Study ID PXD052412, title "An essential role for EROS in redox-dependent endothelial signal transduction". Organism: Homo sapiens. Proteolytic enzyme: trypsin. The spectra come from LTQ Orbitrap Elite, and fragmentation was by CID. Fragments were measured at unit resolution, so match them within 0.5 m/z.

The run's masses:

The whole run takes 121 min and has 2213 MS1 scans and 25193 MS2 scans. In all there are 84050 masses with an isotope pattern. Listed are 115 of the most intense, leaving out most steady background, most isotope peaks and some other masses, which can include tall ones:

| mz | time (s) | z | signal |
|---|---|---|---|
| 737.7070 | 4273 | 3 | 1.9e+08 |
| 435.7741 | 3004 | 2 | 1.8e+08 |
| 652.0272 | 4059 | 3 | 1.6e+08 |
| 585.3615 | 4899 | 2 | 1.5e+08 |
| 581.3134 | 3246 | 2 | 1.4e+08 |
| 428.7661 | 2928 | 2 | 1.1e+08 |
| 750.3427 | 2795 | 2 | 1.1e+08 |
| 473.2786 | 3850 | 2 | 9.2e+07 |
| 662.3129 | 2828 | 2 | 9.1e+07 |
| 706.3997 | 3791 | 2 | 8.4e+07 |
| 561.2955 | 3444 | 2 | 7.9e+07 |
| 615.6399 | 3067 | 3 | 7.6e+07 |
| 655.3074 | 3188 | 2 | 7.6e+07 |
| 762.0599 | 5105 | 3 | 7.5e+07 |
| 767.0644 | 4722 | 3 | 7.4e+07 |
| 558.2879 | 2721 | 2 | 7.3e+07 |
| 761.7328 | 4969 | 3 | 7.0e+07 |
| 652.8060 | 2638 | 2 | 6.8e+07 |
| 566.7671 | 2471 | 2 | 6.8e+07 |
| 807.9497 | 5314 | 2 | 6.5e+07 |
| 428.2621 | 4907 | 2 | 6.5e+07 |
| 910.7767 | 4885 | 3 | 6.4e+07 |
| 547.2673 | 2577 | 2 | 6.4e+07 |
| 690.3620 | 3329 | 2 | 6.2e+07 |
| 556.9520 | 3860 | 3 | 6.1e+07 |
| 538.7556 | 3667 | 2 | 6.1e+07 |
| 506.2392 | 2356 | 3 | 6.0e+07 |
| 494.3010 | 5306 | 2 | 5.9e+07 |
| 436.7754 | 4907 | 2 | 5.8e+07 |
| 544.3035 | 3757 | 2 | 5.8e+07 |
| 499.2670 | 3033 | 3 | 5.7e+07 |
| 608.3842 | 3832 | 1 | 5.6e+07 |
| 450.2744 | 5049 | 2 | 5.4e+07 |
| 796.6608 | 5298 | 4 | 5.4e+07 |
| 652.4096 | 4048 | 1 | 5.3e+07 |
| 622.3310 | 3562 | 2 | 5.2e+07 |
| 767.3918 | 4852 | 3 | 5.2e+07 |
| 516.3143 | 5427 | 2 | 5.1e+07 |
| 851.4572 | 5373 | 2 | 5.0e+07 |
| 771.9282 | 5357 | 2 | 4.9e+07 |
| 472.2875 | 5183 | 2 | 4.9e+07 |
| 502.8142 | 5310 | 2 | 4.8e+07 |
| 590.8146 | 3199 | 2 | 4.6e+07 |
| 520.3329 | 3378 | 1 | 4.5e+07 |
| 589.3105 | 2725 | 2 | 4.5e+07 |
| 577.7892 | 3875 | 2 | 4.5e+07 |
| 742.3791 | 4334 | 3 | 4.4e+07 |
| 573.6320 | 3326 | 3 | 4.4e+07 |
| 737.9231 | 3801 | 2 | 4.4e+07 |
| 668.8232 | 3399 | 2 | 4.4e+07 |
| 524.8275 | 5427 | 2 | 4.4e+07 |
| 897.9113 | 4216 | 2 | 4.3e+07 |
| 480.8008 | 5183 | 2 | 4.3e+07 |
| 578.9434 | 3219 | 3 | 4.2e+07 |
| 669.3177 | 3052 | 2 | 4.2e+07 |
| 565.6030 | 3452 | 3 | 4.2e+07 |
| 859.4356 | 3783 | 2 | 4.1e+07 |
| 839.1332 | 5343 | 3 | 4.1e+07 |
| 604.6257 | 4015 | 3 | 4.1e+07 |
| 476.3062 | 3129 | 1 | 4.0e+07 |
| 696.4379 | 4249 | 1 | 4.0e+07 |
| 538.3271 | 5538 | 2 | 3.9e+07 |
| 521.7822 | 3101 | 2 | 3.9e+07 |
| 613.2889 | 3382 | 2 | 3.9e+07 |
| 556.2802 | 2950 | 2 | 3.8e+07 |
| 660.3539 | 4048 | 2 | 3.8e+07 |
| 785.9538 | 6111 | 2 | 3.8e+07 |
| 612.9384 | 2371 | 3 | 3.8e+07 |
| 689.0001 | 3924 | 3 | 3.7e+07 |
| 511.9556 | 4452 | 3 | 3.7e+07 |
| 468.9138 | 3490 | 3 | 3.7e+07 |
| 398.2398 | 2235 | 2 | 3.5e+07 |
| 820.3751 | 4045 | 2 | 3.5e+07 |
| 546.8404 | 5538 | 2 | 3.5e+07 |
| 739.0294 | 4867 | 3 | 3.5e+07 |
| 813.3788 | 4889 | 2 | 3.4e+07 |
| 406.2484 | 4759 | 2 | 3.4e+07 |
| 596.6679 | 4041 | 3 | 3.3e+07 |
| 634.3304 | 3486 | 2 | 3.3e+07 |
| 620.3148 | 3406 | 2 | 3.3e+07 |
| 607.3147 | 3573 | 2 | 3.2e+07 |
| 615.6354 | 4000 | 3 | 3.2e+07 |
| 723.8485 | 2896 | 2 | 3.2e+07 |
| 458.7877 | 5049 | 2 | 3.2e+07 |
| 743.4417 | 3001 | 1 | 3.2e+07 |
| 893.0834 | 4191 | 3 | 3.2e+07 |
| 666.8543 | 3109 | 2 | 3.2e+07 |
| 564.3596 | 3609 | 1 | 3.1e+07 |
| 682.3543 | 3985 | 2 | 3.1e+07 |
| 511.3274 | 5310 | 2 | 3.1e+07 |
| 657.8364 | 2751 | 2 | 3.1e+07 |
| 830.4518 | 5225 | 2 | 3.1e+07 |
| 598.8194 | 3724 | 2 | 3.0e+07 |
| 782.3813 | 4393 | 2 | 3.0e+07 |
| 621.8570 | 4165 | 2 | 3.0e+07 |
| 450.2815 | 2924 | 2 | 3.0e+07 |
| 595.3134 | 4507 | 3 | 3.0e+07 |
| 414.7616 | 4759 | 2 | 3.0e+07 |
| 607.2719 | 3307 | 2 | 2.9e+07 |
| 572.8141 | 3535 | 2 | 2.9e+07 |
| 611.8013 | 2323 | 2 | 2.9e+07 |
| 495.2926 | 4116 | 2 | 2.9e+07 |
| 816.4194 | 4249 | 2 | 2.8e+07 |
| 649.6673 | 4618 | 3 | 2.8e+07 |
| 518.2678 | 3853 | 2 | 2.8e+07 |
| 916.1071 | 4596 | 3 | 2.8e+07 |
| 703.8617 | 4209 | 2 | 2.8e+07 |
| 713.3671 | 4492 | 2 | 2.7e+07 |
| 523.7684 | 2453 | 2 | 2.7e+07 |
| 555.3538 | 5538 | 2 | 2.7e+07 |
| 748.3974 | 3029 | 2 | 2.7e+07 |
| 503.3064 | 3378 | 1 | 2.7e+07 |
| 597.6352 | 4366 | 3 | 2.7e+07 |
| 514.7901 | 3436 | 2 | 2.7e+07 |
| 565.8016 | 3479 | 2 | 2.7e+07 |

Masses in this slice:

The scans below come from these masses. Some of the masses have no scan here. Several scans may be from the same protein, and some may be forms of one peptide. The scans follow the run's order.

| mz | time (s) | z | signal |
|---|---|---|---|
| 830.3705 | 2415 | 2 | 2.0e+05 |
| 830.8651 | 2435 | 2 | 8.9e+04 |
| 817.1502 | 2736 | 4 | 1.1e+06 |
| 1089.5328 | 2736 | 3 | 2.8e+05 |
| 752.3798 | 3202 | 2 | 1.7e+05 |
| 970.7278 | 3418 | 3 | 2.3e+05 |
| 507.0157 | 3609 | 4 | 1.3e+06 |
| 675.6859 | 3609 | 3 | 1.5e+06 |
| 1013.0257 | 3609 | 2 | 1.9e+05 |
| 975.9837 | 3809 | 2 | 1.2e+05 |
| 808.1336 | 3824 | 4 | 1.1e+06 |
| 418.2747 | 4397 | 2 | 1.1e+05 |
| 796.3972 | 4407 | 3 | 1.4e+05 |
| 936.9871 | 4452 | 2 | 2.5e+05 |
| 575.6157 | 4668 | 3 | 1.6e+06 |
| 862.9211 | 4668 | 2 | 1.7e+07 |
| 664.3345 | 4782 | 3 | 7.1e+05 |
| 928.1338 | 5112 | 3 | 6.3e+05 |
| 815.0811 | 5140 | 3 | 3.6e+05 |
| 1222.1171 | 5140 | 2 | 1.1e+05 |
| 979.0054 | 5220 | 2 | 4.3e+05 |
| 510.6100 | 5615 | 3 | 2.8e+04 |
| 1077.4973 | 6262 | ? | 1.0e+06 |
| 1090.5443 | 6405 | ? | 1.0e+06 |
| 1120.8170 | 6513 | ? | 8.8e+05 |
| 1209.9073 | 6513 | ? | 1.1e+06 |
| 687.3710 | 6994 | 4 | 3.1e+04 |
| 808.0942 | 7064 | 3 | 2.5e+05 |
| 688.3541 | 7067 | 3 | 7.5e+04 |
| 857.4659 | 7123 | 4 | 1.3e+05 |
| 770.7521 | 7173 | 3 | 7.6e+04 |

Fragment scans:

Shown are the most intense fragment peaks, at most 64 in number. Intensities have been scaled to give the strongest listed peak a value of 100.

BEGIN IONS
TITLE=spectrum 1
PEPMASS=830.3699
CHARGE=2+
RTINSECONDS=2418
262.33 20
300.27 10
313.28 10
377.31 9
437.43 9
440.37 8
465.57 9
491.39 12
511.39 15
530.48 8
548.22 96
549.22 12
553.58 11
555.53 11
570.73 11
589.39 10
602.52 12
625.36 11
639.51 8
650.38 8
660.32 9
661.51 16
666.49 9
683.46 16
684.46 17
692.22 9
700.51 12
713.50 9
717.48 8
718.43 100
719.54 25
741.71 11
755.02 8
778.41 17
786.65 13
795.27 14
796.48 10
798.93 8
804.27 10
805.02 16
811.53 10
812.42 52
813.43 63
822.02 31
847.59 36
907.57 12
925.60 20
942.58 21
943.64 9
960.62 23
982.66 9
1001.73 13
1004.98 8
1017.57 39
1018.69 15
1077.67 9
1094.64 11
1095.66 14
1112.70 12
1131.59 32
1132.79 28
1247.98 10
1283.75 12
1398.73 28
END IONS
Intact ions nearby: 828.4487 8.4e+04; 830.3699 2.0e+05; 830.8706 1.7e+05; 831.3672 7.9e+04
Suggested sequence: GGGGGQDNGLEGLGNDSR - 99%
Marked peaks:
* 262.33 = y2
* 377.31 = y3
* 491.39 = y4
* 511.39 = b7-H2O
* 530.48 = y5-H2O
* 548.22 = y5
* 549.22 = y5 iso1
* 625.36 = b8-H2O
* 661.51 = y6
* 683.46 = b9-NH3
* 700.51 = b9 or y7-H2O
* 718.43 = y7
* 719.54 = y7 iso1
* 813.43 = b10
* 847.59 = y8
* 942.58 = b11
* 943.64 = b11 iso1
* 960.62 = y9
* 1017.57 = y10
* 1018.69 = y10 iso1
* 1094.64 = b13-H2O
* 1095.66 = b13-NH3
* 1112.70 = b13
* 1131.59 = y11
* 1132.79 = y11 iso1
* 1283.75 = b15
* 1398.73 = b16

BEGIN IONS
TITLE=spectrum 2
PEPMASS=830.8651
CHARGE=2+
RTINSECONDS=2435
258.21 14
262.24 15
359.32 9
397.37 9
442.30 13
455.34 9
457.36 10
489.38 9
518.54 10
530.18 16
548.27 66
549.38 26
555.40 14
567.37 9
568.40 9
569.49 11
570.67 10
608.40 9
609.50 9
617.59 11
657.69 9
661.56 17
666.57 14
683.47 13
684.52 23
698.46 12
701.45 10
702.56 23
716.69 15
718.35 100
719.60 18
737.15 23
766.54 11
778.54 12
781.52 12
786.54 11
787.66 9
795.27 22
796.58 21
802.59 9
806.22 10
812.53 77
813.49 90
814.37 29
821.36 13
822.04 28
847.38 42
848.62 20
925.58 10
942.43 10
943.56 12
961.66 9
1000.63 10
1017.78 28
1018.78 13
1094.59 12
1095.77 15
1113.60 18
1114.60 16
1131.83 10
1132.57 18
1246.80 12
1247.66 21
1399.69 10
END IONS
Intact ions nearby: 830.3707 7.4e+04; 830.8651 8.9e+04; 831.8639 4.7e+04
Against scan 1, the neutral mass is about 0.99 Da heavier. Shared peaks include that scan's y2, y5, y6, y7, y8 and y10.
Suggested sequence: GGGGGQDN[Deamidated]GLEGLGNDSR - 85%; or GGGGGQ[Deamidated]DNGLEGLGNDSR - 10%
Too few site-determining ions to place the modification firmly.
Marked peaks (first sequence):
* 258.21 = a5
* 262.24 = y2
* 359.32 = y3-H2O
* 548.27 = y5
* 549.38 = y5 iso1
* 661.56 = y6
* 701.45 = b9 or y7-NH3
* 718.35 = y7
* 802.59 = y17^2
* 822.04 = precursor-H2O^2
* 847.38 = y8
* 943.56 = b11 or y9-NH3
* 1000.63 = b12 or y10-NH3
* 1017.78 = y10
* 1018.78 = y10 iso1
* 1113.60 = b13
* 1114.60 = b13 iso1
* 1132.57 = y11
* 1247.66 = y12
* 1399.69 = b16

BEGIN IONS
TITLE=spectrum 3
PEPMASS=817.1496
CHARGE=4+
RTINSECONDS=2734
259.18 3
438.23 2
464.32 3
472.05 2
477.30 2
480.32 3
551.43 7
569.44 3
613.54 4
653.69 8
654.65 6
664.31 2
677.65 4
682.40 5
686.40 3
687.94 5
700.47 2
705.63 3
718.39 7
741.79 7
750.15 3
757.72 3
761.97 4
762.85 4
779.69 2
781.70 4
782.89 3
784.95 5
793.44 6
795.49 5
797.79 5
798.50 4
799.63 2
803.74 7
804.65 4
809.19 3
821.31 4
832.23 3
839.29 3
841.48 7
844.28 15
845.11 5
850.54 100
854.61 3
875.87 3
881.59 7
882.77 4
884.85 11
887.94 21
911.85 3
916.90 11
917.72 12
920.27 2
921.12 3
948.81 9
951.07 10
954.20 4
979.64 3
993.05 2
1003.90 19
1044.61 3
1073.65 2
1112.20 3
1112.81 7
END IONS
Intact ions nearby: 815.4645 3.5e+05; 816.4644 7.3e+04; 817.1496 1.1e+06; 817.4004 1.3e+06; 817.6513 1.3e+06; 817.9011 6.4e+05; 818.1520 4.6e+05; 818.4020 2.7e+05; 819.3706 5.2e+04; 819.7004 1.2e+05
Suggested sequence: EEASTSLPTKPTQGASSASEPQEAPPKPAEDK - 90%
Marked peaks:
* 259.18 = b2
* 718.39 = b7
* 844.28 = y25-H2O^3
* 850.54 = y25^3
* 881.59 = y8
* 882.77 = y8 iso1
* 884.85 = y17^2
* 887.94 = y26^3
* 916.90 = y27^3
* 948.81 = y19^2
* 1044.61 = b10

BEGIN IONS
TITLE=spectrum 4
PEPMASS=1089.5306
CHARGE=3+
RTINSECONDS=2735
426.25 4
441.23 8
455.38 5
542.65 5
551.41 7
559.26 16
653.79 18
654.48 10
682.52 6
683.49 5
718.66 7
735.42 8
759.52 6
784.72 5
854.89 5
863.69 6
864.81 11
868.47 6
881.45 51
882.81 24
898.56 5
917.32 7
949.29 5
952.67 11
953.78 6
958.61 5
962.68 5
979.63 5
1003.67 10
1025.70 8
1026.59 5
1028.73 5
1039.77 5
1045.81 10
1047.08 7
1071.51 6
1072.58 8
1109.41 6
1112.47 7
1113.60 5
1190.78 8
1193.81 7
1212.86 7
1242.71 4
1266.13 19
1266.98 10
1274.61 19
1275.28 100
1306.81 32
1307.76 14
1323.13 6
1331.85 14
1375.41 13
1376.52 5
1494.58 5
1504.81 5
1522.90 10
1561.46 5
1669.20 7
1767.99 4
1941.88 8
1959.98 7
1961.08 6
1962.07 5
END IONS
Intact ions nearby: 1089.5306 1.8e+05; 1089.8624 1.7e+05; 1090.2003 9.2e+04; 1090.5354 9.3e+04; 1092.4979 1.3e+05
Suggested sequence: EEASTSLPTKPTQGASSASEPQEAPPKPAEDK with an M+1 precursor - 60%; or EEASTSLPTKPTQ[Deamidated]GASSASEPQEAPPKPAEDK - 20%; or EEASTSLPTKPTQGASSASEPQ[Deamidated]EAPPKPAEDK - 5%; or none of these - 15%
Marked peaks (first sequence):
* 441.23 = y8^2
* 559.26 = y5
* 653.79 = y12^2
* 881.45 = y8
* 898.56 = b9-H2O
* 952.67 = y9
* 953.78 = y9 iso1
* 1242.71 = b12
* 1274.61 = y25^2
* 1306.81 = y12
* 1307.76 = y12 iso1
* 1504.81 = y14-H2O
* 1522.90 = y14
* 1767.99 = y17
* 1959.98 = b20
* 1961.08 = b20 iso1

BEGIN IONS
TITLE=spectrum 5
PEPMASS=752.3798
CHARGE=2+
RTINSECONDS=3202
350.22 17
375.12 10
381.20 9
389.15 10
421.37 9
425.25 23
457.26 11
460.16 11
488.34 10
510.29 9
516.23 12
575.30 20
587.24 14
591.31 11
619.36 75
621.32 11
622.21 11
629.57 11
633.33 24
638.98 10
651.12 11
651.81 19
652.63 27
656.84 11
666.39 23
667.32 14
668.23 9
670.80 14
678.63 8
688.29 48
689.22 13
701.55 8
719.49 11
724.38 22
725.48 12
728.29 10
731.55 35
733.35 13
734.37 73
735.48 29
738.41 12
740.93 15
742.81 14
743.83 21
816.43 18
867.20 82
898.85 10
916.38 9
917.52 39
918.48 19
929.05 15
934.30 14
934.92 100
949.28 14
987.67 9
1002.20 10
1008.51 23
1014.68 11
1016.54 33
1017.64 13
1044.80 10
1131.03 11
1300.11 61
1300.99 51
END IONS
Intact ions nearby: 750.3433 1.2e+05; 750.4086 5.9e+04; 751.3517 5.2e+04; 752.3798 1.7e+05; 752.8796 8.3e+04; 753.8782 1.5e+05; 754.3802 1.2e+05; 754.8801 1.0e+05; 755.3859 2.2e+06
Suggested sequence: MNEIVTQIDAQNK - 99%
Marked peaks:
* 375.12 = b3
* 389.15 = y3
* 460.16 = y4
* 488.34 = b4
* 575.30 = y5
* 587.24 = b5
* 688.29 = y6
* 689.22 = y6 iso1
* 816.43 = y7 or b7
* 917.52 = y8
* 918.48 = y8 iso1
* 1016.54 = y9
* 1017.64 = y9 iso1

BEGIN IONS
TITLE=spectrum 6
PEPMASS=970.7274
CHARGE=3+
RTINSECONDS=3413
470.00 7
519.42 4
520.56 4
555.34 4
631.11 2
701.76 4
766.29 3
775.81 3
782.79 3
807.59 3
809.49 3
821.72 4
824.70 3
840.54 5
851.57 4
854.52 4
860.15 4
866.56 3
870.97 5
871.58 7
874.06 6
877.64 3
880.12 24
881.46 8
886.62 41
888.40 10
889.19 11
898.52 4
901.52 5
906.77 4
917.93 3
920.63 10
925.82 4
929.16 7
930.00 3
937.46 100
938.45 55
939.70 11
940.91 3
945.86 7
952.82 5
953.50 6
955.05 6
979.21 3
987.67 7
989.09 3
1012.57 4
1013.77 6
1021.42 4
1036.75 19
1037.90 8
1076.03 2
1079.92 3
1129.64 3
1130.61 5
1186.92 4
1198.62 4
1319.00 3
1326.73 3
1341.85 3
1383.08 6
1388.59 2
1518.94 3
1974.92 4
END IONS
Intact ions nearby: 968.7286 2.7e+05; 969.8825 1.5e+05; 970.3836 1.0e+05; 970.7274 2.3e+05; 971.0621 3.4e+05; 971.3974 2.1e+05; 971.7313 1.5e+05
Suggested sequence: RSS[Phospho]TSGDTEEEEEEEVVPFSSDEQK - 20%; or RSSTS[Phospho]GDTEEEEEEEVVPFSSDEQK - 20%; or RS[Phospho]STSGDTEEEEEEEVVPFSSDEQK - 20%; or RSST[Phospho]SGDTEEEEEEEVVPFSSDEQK - 10%; or none of these - 30%
Too few site-determining ions to place the modification firmly.
Marked peaks (first sequence):
* 519.42 = y4
* 840.54 = y7
* 854.52 = b8-H2O
* 888.40 = b15^2
* 889.19 = b16-H3PO4^2
* 920.63 = y8-NH3
* 937.46 = y8
* 1036.75 = y9
* 1037.90 = y9 iso1
* 1130.61 = b10
* 1388.59 = b12

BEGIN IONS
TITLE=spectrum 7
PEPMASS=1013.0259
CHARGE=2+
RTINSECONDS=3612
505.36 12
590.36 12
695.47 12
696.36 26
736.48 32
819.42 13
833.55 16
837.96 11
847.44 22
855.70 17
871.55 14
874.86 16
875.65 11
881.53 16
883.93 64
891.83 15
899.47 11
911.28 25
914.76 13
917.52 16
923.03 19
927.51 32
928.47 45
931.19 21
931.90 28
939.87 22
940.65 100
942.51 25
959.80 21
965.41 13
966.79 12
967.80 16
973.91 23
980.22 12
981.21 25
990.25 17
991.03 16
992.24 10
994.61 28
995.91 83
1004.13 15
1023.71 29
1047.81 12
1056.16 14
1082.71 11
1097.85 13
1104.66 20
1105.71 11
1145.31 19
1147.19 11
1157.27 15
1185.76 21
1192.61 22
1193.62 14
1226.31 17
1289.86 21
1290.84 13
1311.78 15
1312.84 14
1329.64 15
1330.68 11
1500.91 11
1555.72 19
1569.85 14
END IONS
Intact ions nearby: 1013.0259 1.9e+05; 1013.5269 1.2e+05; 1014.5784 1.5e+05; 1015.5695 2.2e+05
Suggested sequence: GFQHLLHTLNQPNHQLQ - 99%
Marked peaks:
* 696.36 = b6
* 736.48 = y6
* 833.55 = b7
* 847.44 = y7-NH3 or y14^2
* 883.93 = b15^2
* 911.28 = y15^2
* 917.52 = b8-NH3
* 1004.13 = precursor-H2O^2
* 1192.61 = y10
* 1193.62 = y10 iso1
* 1289.86 = b11
* 1290.84 = b11 iso1
* 1329.64 = y11
* 1330.68 = y11 iso1
* 1500.91 = b13
* 1555.72 = y13

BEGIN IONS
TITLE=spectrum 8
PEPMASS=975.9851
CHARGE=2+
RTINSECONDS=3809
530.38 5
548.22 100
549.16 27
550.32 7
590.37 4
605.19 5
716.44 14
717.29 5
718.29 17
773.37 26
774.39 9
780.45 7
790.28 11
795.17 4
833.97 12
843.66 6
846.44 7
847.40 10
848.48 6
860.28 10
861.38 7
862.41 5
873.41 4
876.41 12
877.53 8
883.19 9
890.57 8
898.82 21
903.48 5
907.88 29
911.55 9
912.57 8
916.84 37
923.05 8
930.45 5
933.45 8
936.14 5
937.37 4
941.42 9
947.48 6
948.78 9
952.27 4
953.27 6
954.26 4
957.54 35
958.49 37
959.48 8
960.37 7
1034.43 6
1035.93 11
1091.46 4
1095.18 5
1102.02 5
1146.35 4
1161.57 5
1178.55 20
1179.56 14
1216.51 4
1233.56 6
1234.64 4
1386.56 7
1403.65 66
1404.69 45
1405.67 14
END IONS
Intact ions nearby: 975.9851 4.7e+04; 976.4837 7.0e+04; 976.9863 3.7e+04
Suggested sequence: LGHPEALSAGTGSPQPPSFT - 99%
Marked peaks:
* 548.22 = y5
* 549.16 = y5 iso1
* 605.19 = b6
* 718.29 = b7
* 773.37 = y7
* 774.39 = y7 iso1
* 860.28 = y8
* 876.41 = b9
* 877.53 = b9 iso1
* 916.84 = b19^2
* 933.45 = b10
* 1034.43 = b11
* 1091.46 = b12
* 1178.55 = b13
* 1179.56 = b13 iso1
* 1216.51 = y13-NH3
* 1233.56 = y13
* 1234.64 = y13 iso1
* 1386.56 = b15-NH3
* 1403.65 = b15
* 1404.69 = b15 iso1

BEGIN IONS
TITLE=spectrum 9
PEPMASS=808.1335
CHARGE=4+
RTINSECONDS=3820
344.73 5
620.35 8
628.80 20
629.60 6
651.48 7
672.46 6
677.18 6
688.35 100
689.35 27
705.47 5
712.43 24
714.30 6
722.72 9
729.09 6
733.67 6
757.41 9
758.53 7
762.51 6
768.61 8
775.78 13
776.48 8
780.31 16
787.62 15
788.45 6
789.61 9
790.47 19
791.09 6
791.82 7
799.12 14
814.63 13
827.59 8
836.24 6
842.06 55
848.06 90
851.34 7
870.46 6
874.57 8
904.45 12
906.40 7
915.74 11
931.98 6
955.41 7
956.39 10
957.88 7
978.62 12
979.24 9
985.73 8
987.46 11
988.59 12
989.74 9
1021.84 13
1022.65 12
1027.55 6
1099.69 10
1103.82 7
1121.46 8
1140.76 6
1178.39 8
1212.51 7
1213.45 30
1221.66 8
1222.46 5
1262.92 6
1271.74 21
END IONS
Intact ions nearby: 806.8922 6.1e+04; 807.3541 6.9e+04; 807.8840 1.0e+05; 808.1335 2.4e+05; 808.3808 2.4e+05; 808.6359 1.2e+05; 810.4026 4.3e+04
Suggested sequence: QKQEEESLGQVTDQ[Deamidated]VEVNAQNSVPDEEAK - 30%; or QKQEEESLGQVTDQVEVNAQNSVPDEEAK with an M+1 precursor - 20%; or QKQEEESLGQVTDQVEVN[Deamidated]AQNSVPDEEAK - 10%; or Q[Deamidated]KQEEESLGQVTDQVEVNAQNSVPDEEAK - 10%; or none of these - 30%
Marked peaks (first sequence):
* 344.73 = y6^2
* 628.80 = b11^2
* 651.48 = y12^2
* 688.35 = y6
* 689.35 = y6 iso1
* 787.62 = y7
* 788.45 = y7 iso1
* 842.06 = b15-H2O^2
* 874.57 = y8
* 915.74 = b16^2
* 978.62 = y18-H2O^2
* 987.46 = y18^2
* 988.59 = y9
* 989.74 = y9 iso1
* 1121.46 = b20^2 or y21-NH3^2
* 1213.45 = b22-H2O^2
* 1271.74 = b23^2

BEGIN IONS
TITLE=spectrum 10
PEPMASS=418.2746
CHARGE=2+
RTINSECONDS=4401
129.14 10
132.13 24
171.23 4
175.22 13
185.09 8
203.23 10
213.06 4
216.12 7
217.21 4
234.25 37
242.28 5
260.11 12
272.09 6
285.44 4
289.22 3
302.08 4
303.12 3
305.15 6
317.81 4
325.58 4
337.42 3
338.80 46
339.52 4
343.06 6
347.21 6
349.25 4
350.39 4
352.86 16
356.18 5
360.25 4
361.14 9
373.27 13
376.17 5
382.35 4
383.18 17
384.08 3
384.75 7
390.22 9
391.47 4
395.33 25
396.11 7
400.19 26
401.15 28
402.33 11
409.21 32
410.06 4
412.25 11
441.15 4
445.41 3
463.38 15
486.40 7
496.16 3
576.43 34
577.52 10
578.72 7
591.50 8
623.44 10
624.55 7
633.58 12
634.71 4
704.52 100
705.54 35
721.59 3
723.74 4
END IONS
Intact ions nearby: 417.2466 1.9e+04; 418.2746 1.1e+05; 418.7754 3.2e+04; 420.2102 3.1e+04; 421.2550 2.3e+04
Suggested sequence: LVHIIGAL - 99%
Marked peaks:
* 132.13 = y1
* 185.09 = y2-H2O or a2
* 203.23 = y2
* 242.28 = y3-H2O
* 260.11 = y3
* 350.39 = b3
* 373.27 = y4
* 409.21 = precursor-H2O^2
* 445.41 = b4-H2O
* 463.38 = b4
* 486.40 = y5
* 576.43 = b5
* 577.52 = b5 iso1
* 623.44 = y6
* 633.58 = b6
* 634.71 = b6 iso1
* 704.52 = b7
* 705.54 = b7 iso1

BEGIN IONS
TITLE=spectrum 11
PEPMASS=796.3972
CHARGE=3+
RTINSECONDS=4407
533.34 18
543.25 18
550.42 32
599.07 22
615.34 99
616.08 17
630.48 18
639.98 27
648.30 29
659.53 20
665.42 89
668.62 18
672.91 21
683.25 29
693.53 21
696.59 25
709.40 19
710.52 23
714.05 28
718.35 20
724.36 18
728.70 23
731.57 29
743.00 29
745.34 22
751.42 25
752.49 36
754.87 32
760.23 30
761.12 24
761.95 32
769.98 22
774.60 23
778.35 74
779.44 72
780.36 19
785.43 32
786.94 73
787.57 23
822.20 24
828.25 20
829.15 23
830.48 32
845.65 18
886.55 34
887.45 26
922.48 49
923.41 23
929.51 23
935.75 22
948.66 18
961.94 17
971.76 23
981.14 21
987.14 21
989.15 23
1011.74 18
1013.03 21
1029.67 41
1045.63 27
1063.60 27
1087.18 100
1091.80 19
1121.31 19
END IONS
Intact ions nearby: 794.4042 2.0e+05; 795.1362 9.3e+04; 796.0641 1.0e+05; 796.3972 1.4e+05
Suggested sequence: TLDN[Deamidated]VAIVEEEKMEAVPDVER - 60%; or TLDNVAIVEEEKMEAVPDVER with an M+1 precursor - 30%
Either deamidation, or the instrument picked a heavier isotope.
Marked peaks (first sequence):
* 543.25 = b10^2
* 615.34 = y5 or b6
* 785.43 = y7
* 830.48 = y14^2
* 922.48 = y16^2
* 935.75 = b17^2
* 1029.67 = y18^2
* 1045.63 = y9
* 1087.18 = y19^2

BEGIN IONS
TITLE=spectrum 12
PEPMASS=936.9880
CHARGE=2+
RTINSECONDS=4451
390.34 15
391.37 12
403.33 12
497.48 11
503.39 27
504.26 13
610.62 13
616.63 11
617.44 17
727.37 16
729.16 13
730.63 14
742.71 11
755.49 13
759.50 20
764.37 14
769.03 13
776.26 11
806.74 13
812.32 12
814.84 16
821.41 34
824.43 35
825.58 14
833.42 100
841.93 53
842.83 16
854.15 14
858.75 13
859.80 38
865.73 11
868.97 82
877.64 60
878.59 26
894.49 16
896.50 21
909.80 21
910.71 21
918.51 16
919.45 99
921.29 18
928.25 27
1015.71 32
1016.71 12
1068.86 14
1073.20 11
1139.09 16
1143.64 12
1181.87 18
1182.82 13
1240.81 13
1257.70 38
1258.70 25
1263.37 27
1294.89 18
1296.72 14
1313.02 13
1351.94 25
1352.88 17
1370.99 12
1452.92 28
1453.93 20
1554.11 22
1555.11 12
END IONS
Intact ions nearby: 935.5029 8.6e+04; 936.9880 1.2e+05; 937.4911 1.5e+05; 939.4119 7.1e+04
Suggested sequence: ILYLINQGEHLGTTEAT - 99%
Marked peaks:
* 390.34 = b3
* 403.33 = y4-H2O
* 503.39 = b4
* 616.63 = b5
* 730.63 = b6
* 742.71 = y14^2
* 858.75 = b7
* 877.64 = b16^2
* 928.25 = precursor-H2O^2
* 1015.71 = y10
* 1016.71 = y10 iso1
* 1143.64 = y11
* 1181.87 = b10
* 1182.82 = b10 iso1
* 1240.81 = y12-NH3
* 1257.70 = y12
* 1258.70 = y12 iso1
* 1294.89 = b11
* 1351.94 = b12
* 1352.88 = b12 iso1
* 1370.99 = y13
* 1452.92 = b13
* 1453.93 = b13 iso1
* 1554.11 = b14
* 1555.11 = b14 iso1

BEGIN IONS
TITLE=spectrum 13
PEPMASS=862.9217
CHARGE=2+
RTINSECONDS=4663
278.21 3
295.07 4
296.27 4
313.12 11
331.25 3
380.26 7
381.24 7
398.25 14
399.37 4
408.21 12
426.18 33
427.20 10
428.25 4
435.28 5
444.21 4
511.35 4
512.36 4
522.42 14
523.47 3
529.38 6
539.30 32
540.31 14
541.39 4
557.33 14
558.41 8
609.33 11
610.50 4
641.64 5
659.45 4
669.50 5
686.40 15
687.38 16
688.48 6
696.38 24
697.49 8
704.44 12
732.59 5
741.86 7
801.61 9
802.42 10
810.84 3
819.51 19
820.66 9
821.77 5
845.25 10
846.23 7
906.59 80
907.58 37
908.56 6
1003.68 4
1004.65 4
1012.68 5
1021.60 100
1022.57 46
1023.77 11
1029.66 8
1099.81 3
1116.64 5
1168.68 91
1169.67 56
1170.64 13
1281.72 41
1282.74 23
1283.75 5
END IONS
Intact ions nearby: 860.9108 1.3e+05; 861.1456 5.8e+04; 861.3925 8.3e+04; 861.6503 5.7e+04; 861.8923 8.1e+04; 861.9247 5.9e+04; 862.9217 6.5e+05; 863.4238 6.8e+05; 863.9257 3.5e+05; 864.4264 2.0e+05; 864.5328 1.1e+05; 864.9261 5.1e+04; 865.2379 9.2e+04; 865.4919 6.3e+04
Suggested sequence: ENSLLFDPLSSSSSNK - 99%
Marked peaks:
* 313.12 = b3-H2O
* 426.18 = b4-H2O
* 435.28 = y4
* 444.21 = b4
* 511.35 = y10^2
* 522.42 = y5
* 523.47 = y5 iso1
* 529.38 = a5
* 539.30 = b5-H2O
* 557.33 = b5
* 609.33 = y6
* 610.50 = y6 iso1
* 641.64 = y12^2
* 686.40 = b6-H2O
* 687.38 = b6-NH3
* 688.48 = b6-NH3 iso1
* 696.38 = y7
* 697.49 = y7 iso1
* 704.44 = b6
* 801.61 = b7-H2O
* 802.42 = b7-NH3
* 819.51 = b7
* 820.66 = b7 iso1
* 906.59 = y9
* 907.58 = y9 iso1
* 1003.68 = y10-H2O
* 1012.68 = b9-NH3
* 1021.60 = y10
* 1022.57 = y10 iso1
* 1029.66 = b9
* 1116.64 = b10
* 1168.68 = y11
* 1169.67 = y11 iso1
* 1281.72 = y12
* 1282.74 = y12 iso1

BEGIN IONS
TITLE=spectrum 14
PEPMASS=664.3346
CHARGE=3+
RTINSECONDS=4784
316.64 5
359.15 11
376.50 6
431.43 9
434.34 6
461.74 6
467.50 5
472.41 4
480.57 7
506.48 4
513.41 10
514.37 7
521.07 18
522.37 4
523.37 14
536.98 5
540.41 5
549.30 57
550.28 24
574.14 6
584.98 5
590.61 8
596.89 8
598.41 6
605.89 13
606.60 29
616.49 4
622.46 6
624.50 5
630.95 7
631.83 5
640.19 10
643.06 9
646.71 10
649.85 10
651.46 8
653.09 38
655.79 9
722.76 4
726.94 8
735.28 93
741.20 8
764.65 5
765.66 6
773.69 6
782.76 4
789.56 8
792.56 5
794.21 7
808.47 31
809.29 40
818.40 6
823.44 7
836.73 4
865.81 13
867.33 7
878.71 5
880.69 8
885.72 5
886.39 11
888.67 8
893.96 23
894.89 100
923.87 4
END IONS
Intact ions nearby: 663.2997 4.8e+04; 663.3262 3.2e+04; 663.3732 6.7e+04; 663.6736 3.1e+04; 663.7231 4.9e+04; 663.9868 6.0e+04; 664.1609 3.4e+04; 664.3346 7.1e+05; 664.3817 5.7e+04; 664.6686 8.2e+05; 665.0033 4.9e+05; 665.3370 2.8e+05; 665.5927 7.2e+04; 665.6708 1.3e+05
Suggested sequence: GFGNFEEIGPLDSDLKPR - 90%
Marked peaks:
* 359.15 = b4-NH3
* 513.41 = y4
* 521.07 = y9^2
* 523.37 = b5
* 549.30 = y10^2
* 605.89 = y11^2
* 735.28 = y13^2
* 808.47 = y14^2
* 865.81 = y15^2
* 893.96 = y16^2

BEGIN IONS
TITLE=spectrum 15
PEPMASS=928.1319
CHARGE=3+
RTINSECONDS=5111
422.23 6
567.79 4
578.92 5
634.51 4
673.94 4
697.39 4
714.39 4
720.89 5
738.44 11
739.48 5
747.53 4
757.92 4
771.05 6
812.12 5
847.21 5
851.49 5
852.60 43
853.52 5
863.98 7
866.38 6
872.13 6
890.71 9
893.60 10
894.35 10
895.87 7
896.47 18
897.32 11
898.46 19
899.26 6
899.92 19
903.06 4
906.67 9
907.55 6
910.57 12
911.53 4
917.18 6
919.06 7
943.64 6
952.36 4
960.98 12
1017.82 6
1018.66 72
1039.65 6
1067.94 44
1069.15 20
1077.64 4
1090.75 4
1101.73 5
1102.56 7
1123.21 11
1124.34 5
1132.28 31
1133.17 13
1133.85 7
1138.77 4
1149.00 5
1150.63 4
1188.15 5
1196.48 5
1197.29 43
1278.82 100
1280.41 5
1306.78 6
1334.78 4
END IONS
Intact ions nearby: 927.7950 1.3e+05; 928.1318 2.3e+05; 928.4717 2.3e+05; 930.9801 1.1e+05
Suggested sequence: none found

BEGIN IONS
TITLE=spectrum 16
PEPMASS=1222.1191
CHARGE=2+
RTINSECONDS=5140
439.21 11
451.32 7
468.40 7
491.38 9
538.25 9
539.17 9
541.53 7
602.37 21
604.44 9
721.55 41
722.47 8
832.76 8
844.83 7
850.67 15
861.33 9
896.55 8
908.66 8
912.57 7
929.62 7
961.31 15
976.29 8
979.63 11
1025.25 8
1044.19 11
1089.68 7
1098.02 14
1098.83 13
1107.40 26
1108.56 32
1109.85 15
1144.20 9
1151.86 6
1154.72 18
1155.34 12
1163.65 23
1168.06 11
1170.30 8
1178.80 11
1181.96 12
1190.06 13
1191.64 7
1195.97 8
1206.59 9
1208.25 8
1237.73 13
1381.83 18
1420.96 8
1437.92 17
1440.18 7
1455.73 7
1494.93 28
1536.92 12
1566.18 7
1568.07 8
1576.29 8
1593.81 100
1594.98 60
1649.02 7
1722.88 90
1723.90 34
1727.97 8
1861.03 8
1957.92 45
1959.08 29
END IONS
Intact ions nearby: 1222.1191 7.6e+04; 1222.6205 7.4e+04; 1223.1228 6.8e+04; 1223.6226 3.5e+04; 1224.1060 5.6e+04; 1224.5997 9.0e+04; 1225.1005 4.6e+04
Suggested sequence: GVGGSQPPDIDKTELVEPTEYLV - 99%
Marked peaks:
* 468.40 = b6-H2O
* 721.55 = y6
* 722.47 = y6 iso1
* 850.67 = y7
* 908.66 = b10
* 961.31 = b19^2
* 979.63 = y17^2
* 1144.20 = y21^2
* 1151.86 = b12
* 1191.64 = y10
* 1381.83 = b14
* 1420.96 = y12
* 1494.93 = b15
* 1593.81 = b16
* 1594.98 = b16 iso1
* 1649.02 = y14
* 1722.88 = b17
* 1723.90 = b17 iso1
* 1861.03 = y16
* 1957.92 = y17
* 1959.08 = y17 iso1

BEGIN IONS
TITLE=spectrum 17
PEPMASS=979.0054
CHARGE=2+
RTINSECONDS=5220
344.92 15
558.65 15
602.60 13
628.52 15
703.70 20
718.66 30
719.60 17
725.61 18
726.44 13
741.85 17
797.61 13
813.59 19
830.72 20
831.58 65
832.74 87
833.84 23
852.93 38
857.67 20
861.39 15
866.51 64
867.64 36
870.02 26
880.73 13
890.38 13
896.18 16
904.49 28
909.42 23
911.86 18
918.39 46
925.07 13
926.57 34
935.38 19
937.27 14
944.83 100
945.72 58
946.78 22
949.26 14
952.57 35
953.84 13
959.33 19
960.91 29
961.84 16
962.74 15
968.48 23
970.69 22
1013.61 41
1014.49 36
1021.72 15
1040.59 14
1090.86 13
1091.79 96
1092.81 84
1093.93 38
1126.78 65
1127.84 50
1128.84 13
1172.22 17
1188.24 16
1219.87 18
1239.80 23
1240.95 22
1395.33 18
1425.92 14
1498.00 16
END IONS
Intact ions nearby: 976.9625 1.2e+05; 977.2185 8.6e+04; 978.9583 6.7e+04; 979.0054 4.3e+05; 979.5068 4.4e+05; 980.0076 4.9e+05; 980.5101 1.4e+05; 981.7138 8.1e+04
Suggested sequence: KNAFASVILFGTNNSSSIS - 90%
Marked peaks:
* 718.66 = b7
* 719.60 = b7 iso1
* 813.59 = b8-H2O
* 831.58 = b8
* 866.51 = y9
* 867.64 = y9 iso1
* 944.83 = b9
* 945.72 = b9 iso1
* 1013.61 = y10
* 1091.79 = b10
* 1092.81 = b10 iso1
* 1126.78 = y11
* 1127.84 = y11 iso1
* 1239.80 = y12
* 1240.95 = y12 iso1
* 1425.92 = y14

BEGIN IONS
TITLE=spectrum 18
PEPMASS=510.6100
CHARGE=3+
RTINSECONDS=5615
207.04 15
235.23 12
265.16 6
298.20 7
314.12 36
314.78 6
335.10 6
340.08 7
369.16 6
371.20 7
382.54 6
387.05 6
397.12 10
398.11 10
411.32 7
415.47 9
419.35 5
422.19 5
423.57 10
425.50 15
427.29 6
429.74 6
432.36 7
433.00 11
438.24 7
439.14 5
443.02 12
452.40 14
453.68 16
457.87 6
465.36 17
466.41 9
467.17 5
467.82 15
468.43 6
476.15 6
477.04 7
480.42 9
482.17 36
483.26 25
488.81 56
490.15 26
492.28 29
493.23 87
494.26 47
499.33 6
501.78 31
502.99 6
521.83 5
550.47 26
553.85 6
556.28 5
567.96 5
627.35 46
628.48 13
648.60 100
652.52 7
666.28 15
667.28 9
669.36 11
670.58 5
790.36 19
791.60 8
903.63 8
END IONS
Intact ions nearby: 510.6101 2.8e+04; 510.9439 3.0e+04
Suggested sequence: SFPVPDFLPNQLR - 95%
Marked peaks:
* 207.04 = a2
* 235.23 = b2
* 314.12 = b3-H2O or y5^2
* 452.40 = b8^2
* 501.78 = y8^2
* 550.47 = y9^2
* 627.35 = y5
* 628.48 = y5 iso1
* 648.60 = y11^2
* 669.36 = b12-H2O^2
* 790.36 = b7
* 903.63 = b8

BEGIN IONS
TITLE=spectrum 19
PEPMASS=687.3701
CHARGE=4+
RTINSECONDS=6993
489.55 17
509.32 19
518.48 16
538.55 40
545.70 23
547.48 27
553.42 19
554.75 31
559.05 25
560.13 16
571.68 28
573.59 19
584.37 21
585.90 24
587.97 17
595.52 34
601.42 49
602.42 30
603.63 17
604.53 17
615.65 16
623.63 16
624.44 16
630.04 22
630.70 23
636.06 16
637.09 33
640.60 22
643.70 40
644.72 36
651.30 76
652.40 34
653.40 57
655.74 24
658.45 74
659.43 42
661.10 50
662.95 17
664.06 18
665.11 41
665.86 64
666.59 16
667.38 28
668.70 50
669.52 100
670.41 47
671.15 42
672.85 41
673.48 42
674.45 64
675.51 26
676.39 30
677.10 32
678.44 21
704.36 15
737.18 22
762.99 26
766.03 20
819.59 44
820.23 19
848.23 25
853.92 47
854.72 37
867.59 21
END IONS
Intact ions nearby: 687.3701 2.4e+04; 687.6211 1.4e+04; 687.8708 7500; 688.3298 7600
Suggested sequence: no reliable match

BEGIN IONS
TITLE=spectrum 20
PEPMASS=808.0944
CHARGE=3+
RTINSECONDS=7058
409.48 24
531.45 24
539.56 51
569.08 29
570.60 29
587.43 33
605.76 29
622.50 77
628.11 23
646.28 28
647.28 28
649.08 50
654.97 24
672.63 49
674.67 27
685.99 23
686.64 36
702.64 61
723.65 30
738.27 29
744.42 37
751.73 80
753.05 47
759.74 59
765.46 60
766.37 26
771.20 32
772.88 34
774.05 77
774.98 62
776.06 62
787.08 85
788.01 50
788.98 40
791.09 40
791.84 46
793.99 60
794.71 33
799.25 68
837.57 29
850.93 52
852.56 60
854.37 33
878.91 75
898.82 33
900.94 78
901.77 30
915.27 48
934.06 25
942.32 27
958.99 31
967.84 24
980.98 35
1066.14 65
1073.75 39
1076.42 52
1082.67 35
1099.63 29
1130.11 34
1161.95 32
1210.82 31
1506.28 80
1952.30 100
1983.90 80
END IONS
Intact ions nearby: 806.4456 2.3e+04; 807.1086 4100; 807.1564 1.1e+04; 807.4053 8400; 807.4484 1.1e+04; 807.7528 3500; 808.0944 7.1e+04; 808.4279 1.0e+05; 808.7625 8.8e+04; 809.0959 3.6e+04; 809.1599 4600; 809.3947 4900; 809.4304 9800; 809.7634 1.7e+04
Suggested sequence: LQALIYPVLQALDFNTPSYQQ - 90%
Marked peaks:
* 409.48 = b4-NH3
* 539.56 = b5
* 570.60 = b10^2
* 622.50 = y5
* 674.67 = a6
* 702.64 = b6
* 723.65 = y6
* 837.57 = y7
* 850.93 = b15^2
* 898.82 = b8
* 1099.63 = y9
* 1210.82 = b11

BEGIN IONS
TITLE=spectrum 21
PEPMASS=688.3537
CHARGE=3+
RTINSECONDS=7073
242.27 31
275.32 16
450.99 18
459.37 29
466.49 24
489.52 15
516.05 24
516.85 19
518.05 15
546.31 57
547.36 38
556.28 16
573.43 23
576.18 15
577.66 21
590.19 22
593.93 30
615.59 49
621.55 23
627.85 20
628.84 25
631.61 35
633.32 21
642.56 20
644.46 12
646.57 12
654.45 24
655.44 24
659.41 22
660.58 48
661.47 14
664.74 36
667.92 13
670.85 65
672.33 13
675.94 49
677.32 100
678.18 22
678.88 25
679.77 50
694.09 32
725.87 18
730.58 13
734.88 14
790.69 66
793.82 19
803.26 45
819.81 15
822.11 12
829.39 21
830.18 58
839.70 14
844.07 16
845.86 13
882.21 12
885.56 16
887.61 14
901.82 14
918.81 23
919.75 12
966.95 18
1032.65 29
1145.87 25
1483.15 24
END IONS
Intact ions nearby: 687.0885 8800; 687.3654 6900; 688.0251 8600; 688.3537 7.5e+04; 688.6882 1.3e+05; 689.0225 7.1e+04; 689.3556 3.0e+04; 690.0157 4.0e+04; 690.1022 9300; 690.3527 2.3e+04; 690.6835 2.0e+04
Suggested sequence: N[Deamidated]GQVELNEFLQLMSAIQK - 85%; or NGQ[Deamidated]VELNEFLQLMSAIQK - 10%; or NGQVELN[Deamidated]EFLQLMSAIQK - 5%
Too few site-determining ions to place the modification firmly.
Marked peaks (first sequence):
* 275.32 = y2
* 459.37 = y4
* 546.31 = y5
* 573.43 = b10^2
* 590.19 = y10^2
* 642.56 = b6
* 654.45 = y11^2
* 659.41 = y6-H2O
* 677.32 = y6
* 678.18 = y6 iso1
* 694.09 = b12^2
* 790.69 = y7
* 803.26 = b14^2
* 882.21 = y15^2
* 885.56 = b8
* 918.81 = y8
* 919.75 = y8 iso1
* 1032.65 = b9

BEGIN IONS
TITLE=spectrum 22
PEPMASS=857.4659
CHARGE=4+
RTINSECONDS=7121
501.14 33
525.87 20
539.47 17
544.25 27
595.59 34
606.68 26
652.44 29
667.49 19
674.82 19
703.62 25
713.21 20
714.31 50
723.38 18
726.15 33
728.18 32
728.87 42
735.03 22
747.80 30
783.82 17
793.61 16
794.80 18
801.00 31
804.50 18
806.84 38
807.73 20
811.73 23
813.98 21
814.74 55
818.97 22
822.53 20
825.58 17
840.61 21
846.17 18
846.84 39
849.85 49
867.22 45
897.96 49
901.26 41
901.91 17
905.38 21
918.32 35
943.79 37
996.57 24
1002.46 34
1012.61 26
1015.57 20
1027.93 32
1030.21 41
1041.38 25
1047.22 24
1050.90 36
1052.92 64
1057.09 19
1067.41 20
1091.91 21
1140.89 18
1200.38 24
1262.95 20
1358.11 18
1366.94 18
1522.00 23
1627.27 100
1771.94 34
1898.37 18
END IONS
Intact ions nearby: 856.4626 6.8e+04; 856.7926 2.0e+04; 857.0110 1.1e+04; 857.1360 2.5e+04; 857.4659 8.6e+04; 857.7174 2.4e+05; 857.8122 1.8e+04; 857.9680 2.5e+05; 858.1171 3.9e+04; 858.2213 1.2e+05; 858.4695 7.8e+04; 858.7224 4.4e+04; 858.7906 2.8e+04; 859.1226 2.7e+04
Suggested sequence: LQALIYPVLQALDFNTPSYQQNVNTPILPR - 60%; or none of these - 40%
Marked peaks:
* 539.47 = b5
* 595.59 = y5
* 793.61 = b14^2 or y7-NH3
* 813.98 = y14^2
* 901.26 = b16^2
* 1052.92 = y18^2
* 1522.00 = b27^2
* 1627.27 = b29^2

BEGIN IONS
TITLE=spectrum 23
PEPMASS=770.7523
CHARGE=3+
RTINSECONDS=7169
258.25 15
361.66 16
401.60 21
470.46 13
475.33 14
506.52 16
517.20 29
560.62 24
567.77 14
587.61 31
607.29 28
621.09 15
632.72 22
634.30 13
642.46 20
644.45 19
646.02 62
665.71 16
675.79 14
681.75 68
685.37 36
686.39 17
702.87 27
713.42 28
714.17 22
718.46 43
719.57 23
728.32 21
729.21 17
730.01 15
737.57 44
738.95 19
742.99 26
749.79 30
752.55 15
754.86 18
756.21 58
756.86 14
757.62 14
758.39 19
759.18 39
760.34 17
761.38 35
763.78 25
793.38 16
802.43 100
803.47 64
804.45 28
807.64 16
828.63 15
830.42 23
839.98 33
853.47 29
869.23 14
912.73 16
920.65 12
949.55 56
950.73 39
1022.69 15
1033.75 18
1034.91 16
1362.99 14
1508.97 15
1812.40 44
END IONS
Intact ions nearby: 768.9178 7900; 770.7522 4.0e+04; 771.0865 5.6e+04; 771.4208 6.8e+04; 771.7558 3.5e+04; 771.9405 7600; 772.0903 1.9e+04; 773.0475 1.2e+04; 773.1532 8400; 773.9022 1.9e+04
Suggested sequence: GPIPSELLLIGEAAFPVMVNDK - 90%
Marked peaks:
* 475.33 = y4
* 646.02 = b13^2
* 681.75 = b14^2
* 752.55 = y14^2
* 754.86 = b15^2
* 802.43 = y7
* 807.64 = b8
* 853.47 = b17^2
* 920.65 = b9
* 949.55 = y8
* 950.73 = y8 iso1
* 1033.75 = b10
* 1508.97 = b15

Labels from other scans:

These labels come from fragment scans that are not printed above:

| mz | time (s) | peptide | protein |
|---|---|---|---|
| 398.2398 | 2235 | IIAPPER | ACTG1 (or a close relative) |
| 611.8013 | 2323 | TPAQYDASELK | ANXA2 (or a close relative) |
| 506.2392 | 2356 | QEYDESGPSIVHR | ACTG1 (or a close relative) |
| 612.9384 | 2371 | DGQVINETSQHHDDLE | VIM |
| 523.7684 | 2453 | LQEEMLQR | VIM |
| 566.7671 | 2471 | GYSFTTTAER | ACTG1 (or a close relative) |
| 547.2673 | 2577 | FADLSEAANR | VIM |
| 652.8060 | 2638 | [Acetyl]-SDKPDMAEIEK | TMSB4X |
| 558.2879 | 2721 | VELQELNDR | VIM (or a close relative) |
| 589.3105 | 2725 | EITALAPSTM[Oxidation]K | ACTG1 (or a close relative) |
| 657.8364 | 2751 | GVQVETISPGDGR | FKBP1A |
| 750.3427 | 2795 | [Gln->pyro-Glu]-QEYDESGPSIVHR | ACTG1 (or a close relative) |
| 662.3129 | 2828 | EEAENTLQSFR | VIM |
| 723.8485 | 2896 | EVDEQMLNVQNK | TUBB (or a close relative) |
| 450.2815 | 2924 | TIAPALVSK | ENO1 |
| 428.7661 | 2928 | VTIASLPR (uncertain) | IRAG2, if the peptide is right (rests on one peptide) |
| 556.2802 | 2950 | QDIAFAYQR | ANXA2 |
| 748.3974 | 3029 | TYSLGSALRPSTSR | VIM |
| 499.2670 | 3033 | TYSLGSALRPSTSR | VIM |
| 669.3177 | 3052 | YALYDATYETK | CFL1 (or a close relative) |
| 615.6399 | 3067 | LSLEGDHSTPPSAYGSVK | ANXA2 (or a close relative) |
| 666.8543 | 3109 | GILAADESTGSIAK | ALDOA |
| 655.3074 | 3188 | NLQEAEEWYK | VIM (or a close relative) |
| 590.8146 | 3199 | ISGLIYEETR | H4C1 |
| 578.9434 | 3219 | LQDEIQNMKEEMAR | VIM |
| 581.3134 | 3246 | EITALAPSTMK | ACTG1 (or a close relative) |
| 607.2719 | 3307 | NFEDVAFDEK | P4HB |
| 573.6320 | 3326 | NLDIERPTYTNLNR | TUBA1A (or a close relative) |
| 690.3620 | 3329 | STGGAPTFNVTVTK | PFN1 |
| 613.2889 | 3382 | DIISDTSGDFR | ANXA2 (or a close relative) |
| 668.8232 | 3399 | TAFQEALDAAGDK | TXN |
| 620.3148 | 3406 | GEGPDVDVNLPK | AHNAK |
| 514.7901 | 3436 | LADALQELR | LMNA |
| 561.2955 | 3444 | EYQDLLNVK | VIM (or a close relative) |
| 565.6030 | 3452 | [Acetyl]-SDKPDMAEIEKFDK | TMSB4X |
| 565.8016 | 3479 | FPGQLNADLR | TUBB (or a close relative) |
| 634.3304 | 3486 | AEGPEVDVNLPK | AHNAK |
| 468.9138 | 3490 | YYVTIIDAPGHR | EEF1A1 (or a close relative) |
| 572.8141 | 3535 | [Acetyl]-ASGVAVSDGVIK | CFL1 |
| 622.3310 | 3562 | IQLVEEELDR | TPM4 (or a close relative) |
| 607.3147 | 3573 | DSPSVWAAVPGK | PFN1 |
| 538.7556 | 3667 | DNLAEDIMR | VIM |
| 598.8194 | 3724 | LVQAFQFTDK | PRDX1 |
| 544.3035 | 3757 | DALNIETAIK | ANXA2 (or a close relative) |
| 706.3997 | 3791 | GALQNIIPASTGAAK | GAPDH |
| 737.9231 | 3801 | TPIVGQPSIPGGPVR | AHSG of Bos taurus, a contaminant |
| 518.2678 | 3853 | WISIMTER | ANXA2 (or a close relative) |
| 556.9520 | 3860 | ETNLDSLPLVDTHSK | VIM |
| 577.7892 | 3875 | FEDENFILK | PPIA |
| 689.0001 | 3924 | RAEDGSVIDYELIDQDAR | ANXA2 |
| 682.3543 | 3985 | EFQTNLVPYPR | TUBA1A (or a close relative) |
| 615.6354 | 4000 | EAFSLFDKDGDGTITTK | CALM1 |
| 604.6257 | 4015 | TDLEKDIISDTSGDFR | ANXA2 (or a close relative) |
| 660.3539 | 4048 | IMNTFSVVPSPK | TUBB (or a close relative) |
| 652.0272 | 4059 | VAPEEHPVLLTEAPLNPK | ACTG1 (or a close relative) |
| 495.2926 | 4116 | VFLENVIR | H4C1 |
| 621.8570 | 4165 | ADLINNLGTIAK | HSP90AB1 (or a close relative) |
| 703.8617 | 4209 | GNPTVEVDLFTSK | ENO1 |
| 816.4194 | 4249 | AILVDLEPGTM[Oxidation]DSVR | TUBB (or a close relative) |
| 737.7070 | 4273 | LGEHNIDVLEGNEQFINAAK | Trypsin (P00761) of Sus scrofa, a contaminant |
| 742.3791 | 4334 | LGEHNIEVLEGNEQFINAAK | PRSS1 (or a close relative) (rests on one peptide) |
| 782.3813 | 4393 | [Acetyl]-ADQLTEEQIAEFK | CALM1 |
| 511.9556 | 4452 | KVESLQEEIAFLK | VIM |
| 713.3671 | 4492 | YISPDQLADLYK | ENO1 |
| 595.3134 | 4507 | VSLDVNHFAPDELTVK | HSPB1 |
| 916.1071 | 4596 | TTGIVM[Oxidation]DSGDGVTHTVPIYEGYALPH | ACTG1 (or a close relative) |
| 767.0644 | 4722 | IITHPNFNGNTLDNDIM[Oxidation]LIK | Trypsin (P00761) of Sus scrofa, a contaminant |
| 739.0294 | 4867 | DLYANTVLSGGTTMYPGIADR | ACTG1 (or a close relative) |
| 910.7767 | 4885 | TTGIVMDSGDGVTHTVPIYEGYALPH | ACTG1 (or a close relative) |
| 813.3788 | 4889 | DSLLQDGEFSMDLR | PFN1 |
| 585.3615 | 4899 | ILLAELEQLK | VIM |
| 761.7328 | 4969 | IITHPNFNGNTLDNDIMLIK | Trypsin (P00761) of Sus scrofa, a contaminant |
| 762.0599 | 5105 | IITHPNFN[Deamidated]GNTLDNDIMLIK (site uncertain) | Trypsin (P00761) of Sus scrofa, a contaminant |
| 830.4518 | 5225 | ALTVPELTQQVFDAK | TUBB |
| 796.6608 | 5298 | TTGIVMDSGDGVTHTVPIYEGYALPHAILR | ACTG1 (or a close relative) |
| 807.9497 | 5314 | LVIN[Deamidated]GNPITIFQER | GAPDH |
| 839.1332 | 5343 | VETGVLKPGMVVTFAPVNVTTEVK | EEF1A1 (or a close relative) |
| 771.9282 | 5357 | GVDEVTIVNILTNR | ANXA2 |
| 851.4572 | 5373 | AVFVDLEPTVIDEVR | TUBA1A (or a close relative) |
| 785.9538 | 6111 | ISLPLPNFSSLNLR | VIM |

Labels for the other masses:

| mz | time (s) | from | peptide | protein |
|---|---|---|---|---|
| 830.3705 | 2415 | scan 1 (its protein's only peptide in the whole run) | GGGGGQDNGLEGLGNDSR | SNRNP70 (rests on one peptide) |
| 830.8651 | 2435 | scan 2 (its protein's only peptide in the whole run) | GGGGGQDN[Deamidated]GLEGLGNDSR (site uncertain) | SNRNP70 (rests on one peptide) |
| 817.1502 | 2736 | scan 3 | EEASTSLPTKPTQGASSASEPQEAPPKPAEDK | CLPTM1 |
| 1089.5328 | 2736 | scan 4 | EEASTSLPTKPTQGASSASEPQEAPPKPAEDK with an M+1 precursor (modification uncertain) | CLPTM1 |
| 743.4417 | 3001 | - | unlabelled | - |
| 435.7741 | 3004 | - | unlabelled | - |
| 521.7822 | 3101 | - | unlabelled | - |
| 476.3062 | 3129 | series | probably a PEG-type polymer or detergent, in a series 44.026 Da apart in neutral mass | - |
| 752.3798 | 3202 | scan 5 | MNEIVTQIDAQNK | AP3S1 |
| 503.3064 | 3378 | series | probably a PEG-type polymer or detergent, in a series 44.026 Da apart in neutral mass | - |
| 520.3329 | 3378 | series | probably a PEG-type polymer or detergent, in a series 44.026 Da apart in neutral mass | - |
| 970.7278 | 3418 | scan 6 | RSS[Phospho]TSGDTEEEEEEEVVPFSSDEQK (only a guess) | ZNF185, if the peptide is right |
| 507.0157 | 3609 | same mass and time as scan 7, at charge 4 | GFQHLLHTLNQPNHQLQ | SERPINA1 of Bos taurus, a contaminant |
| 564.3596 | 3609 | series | probably a PEG-type polymer or detergent, in a series 44.026 Da apart in neutral mass | - |
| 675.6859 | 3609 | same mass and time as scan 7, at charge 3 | GFQHLLHTLNQPNHQLQ | SERPINA1 of Bos taurus, a contaminant |
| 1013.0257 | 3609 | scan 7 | GFQHLLHTLNQPNHQLQ | SERPINA1 of Bos taurus, a contaminant |
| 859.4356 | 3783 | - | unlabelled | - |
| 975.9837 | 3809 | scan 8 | LGHPEALSAGTGSPQPPSFT | ZYX |
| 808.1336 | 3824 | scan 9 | QKQEEESLGQVTDQ[Deamidated]VEVNAQNSVPDEEAK (only a guess) | CALD1, if the peptide is right |
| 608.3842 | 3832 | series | probably a PEG-type polymer or detergent, in a series 44.026 Da apart in neutral mass | - |
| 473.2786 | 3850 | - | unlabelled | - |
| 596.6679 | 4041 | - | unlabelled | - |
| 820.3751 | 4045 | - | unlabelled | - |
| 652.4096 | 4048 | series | probably a PEG-type polymer or detergent, in a series 44.026 Da apart in neutral mass | - |
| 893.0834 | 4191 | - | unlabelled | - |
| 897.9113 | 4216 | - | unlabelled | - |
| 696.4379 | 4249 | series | probably a PEG-type polymer or detergent, in a series 44.026 Da apart in neutral mass | - |
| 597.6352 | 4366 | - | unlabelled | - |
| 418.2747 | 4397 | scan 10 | LVHIIGAL | TMEM43 |
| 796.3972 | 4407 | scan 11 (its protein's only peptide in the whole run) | TLDN[Deamidated]VAIVEEEKMEAVPDVER (uncertain) | UBE2O (rests on one peptide) |
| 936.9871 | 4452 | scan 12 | ILYLINQGEHLGTTEAT | COPG1 |
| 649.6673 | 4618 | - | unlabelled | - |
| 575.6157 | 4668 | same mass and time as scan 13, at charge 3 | ENSLLFDPLSSSSSNK | ANPEP |
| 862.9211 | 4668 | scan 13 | ENSLLFDPLSSSSSNK | ANPEP |
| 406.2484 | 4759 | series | probably a PEG-type polymer or detergent, in a series 44.026 Da apart in neutral mass | - |
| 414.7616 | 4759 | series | probably a PEG-type polymer or detergent, in a series 44.026 Da apart in neutral mass | - |
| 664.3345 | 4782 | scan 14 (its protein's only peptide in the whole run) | GFGNFEEIGPLDSDLKPR | SCPEP1 (rests on one peptide) |
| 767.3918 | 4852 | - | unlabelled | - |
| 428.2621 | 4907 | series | probably a PEG-type polymer or detergent, in a series 44.026 Da apart in neutral mass | - |
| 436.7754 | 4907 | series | probably a PEG-type polymer or detergent, in a series 44.026 Da apart in neutral mass | - |
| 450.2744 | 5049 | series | probably a PEG-type polymer or detergent, in a series 44.026 Da apart in neutral mass | - |
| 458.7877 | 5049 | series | probably a PEG-type polymer or detergent, in a series 44.026 Da apart in neutral mass | - |
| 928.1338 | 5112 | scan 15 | unlabelled | - |
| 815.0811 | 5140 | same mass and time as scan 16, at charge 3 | GVGGSQPPDIDKTELVEPTEYLV | ANPEP |
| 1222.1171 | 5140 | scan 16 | GVGGSQPPDIDKTELVEPTEYLV | ANPEP |
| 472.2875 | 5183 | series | probably a PEG-type polymer or detergent, in a series 44.026 Da apart in neutral mass | - |
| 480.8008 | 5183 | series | probably a PEG-type polymer or detergent, in a series 44.026 Da apart in neutral mass | - |
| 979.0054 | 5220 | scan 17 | KNAFASVILFGTNNSSSIS | EEF1G |
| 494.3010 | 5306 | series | probably a PEG-type polymer or detergent, in a series 44.026 Da apart in neutral mass | - |
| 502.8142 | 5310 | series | probably a PEG-type polymer or detergent, in a series 44.026 Da apart in neutral mass | - |
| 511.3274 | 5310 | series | probably a PEG-type polymer or detergent, in a series 44.026 Da apart in neutral mass | - |
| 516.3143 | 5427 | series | probably a PEG-type polymer or detergent, in a series 44.026 Da apart in neutral mass | - |
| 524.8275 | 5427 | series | probably a PEG-type polymer or detergent, in a series 44.026 Da apart in neutral mass | - |
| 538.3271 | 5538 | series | probably a PEG-type polymer or detergent, in a series 44.026 Da apart in neutral mass | - |
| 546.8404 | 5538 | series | probably a PEG-type polymer or detergent, in a series 44.026 Da apart in neutral mass | - |
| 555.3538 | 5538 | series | probably a PEG-type polymer or detergent, in a series 44.026 Da apart in neutral mass | - |
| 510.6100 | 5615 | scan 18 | SFPVPDFLPNQLR | P3H3 |
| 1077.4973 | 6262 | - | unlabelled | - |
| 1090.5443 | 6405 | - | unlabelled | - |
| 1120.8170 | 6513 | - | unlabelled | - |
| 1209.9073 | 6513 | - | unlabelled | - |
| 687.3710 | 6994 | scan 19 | unlabelled | - |
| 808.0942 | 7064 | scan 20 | LQALIYPVLQALDFNTPSYQQ | NCEH1 |
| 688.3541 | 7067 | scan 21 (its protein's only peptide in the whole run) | N[Deamidated]GQVELNEFLQLMSAIQK (site uncertain) | GPD2 (rests on one peptide) |
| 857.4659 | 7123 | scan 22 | LQALIYPVLQALDFNTPSYQQNVNTPILPR (uncertain) | NCEH1, if the peptide is right |
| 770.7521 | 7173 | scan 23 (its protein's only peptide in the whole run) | GPIPSELLLIGEAAFPVMVNDK | TCAF2 (rests on one peptide) |

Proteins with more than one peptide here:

- Scans 13 and 16: 2 peptides of Aminopeptidase N (ANPEP, P15144). These scans cover residues 141-163 and 364-379 of its 967 residues.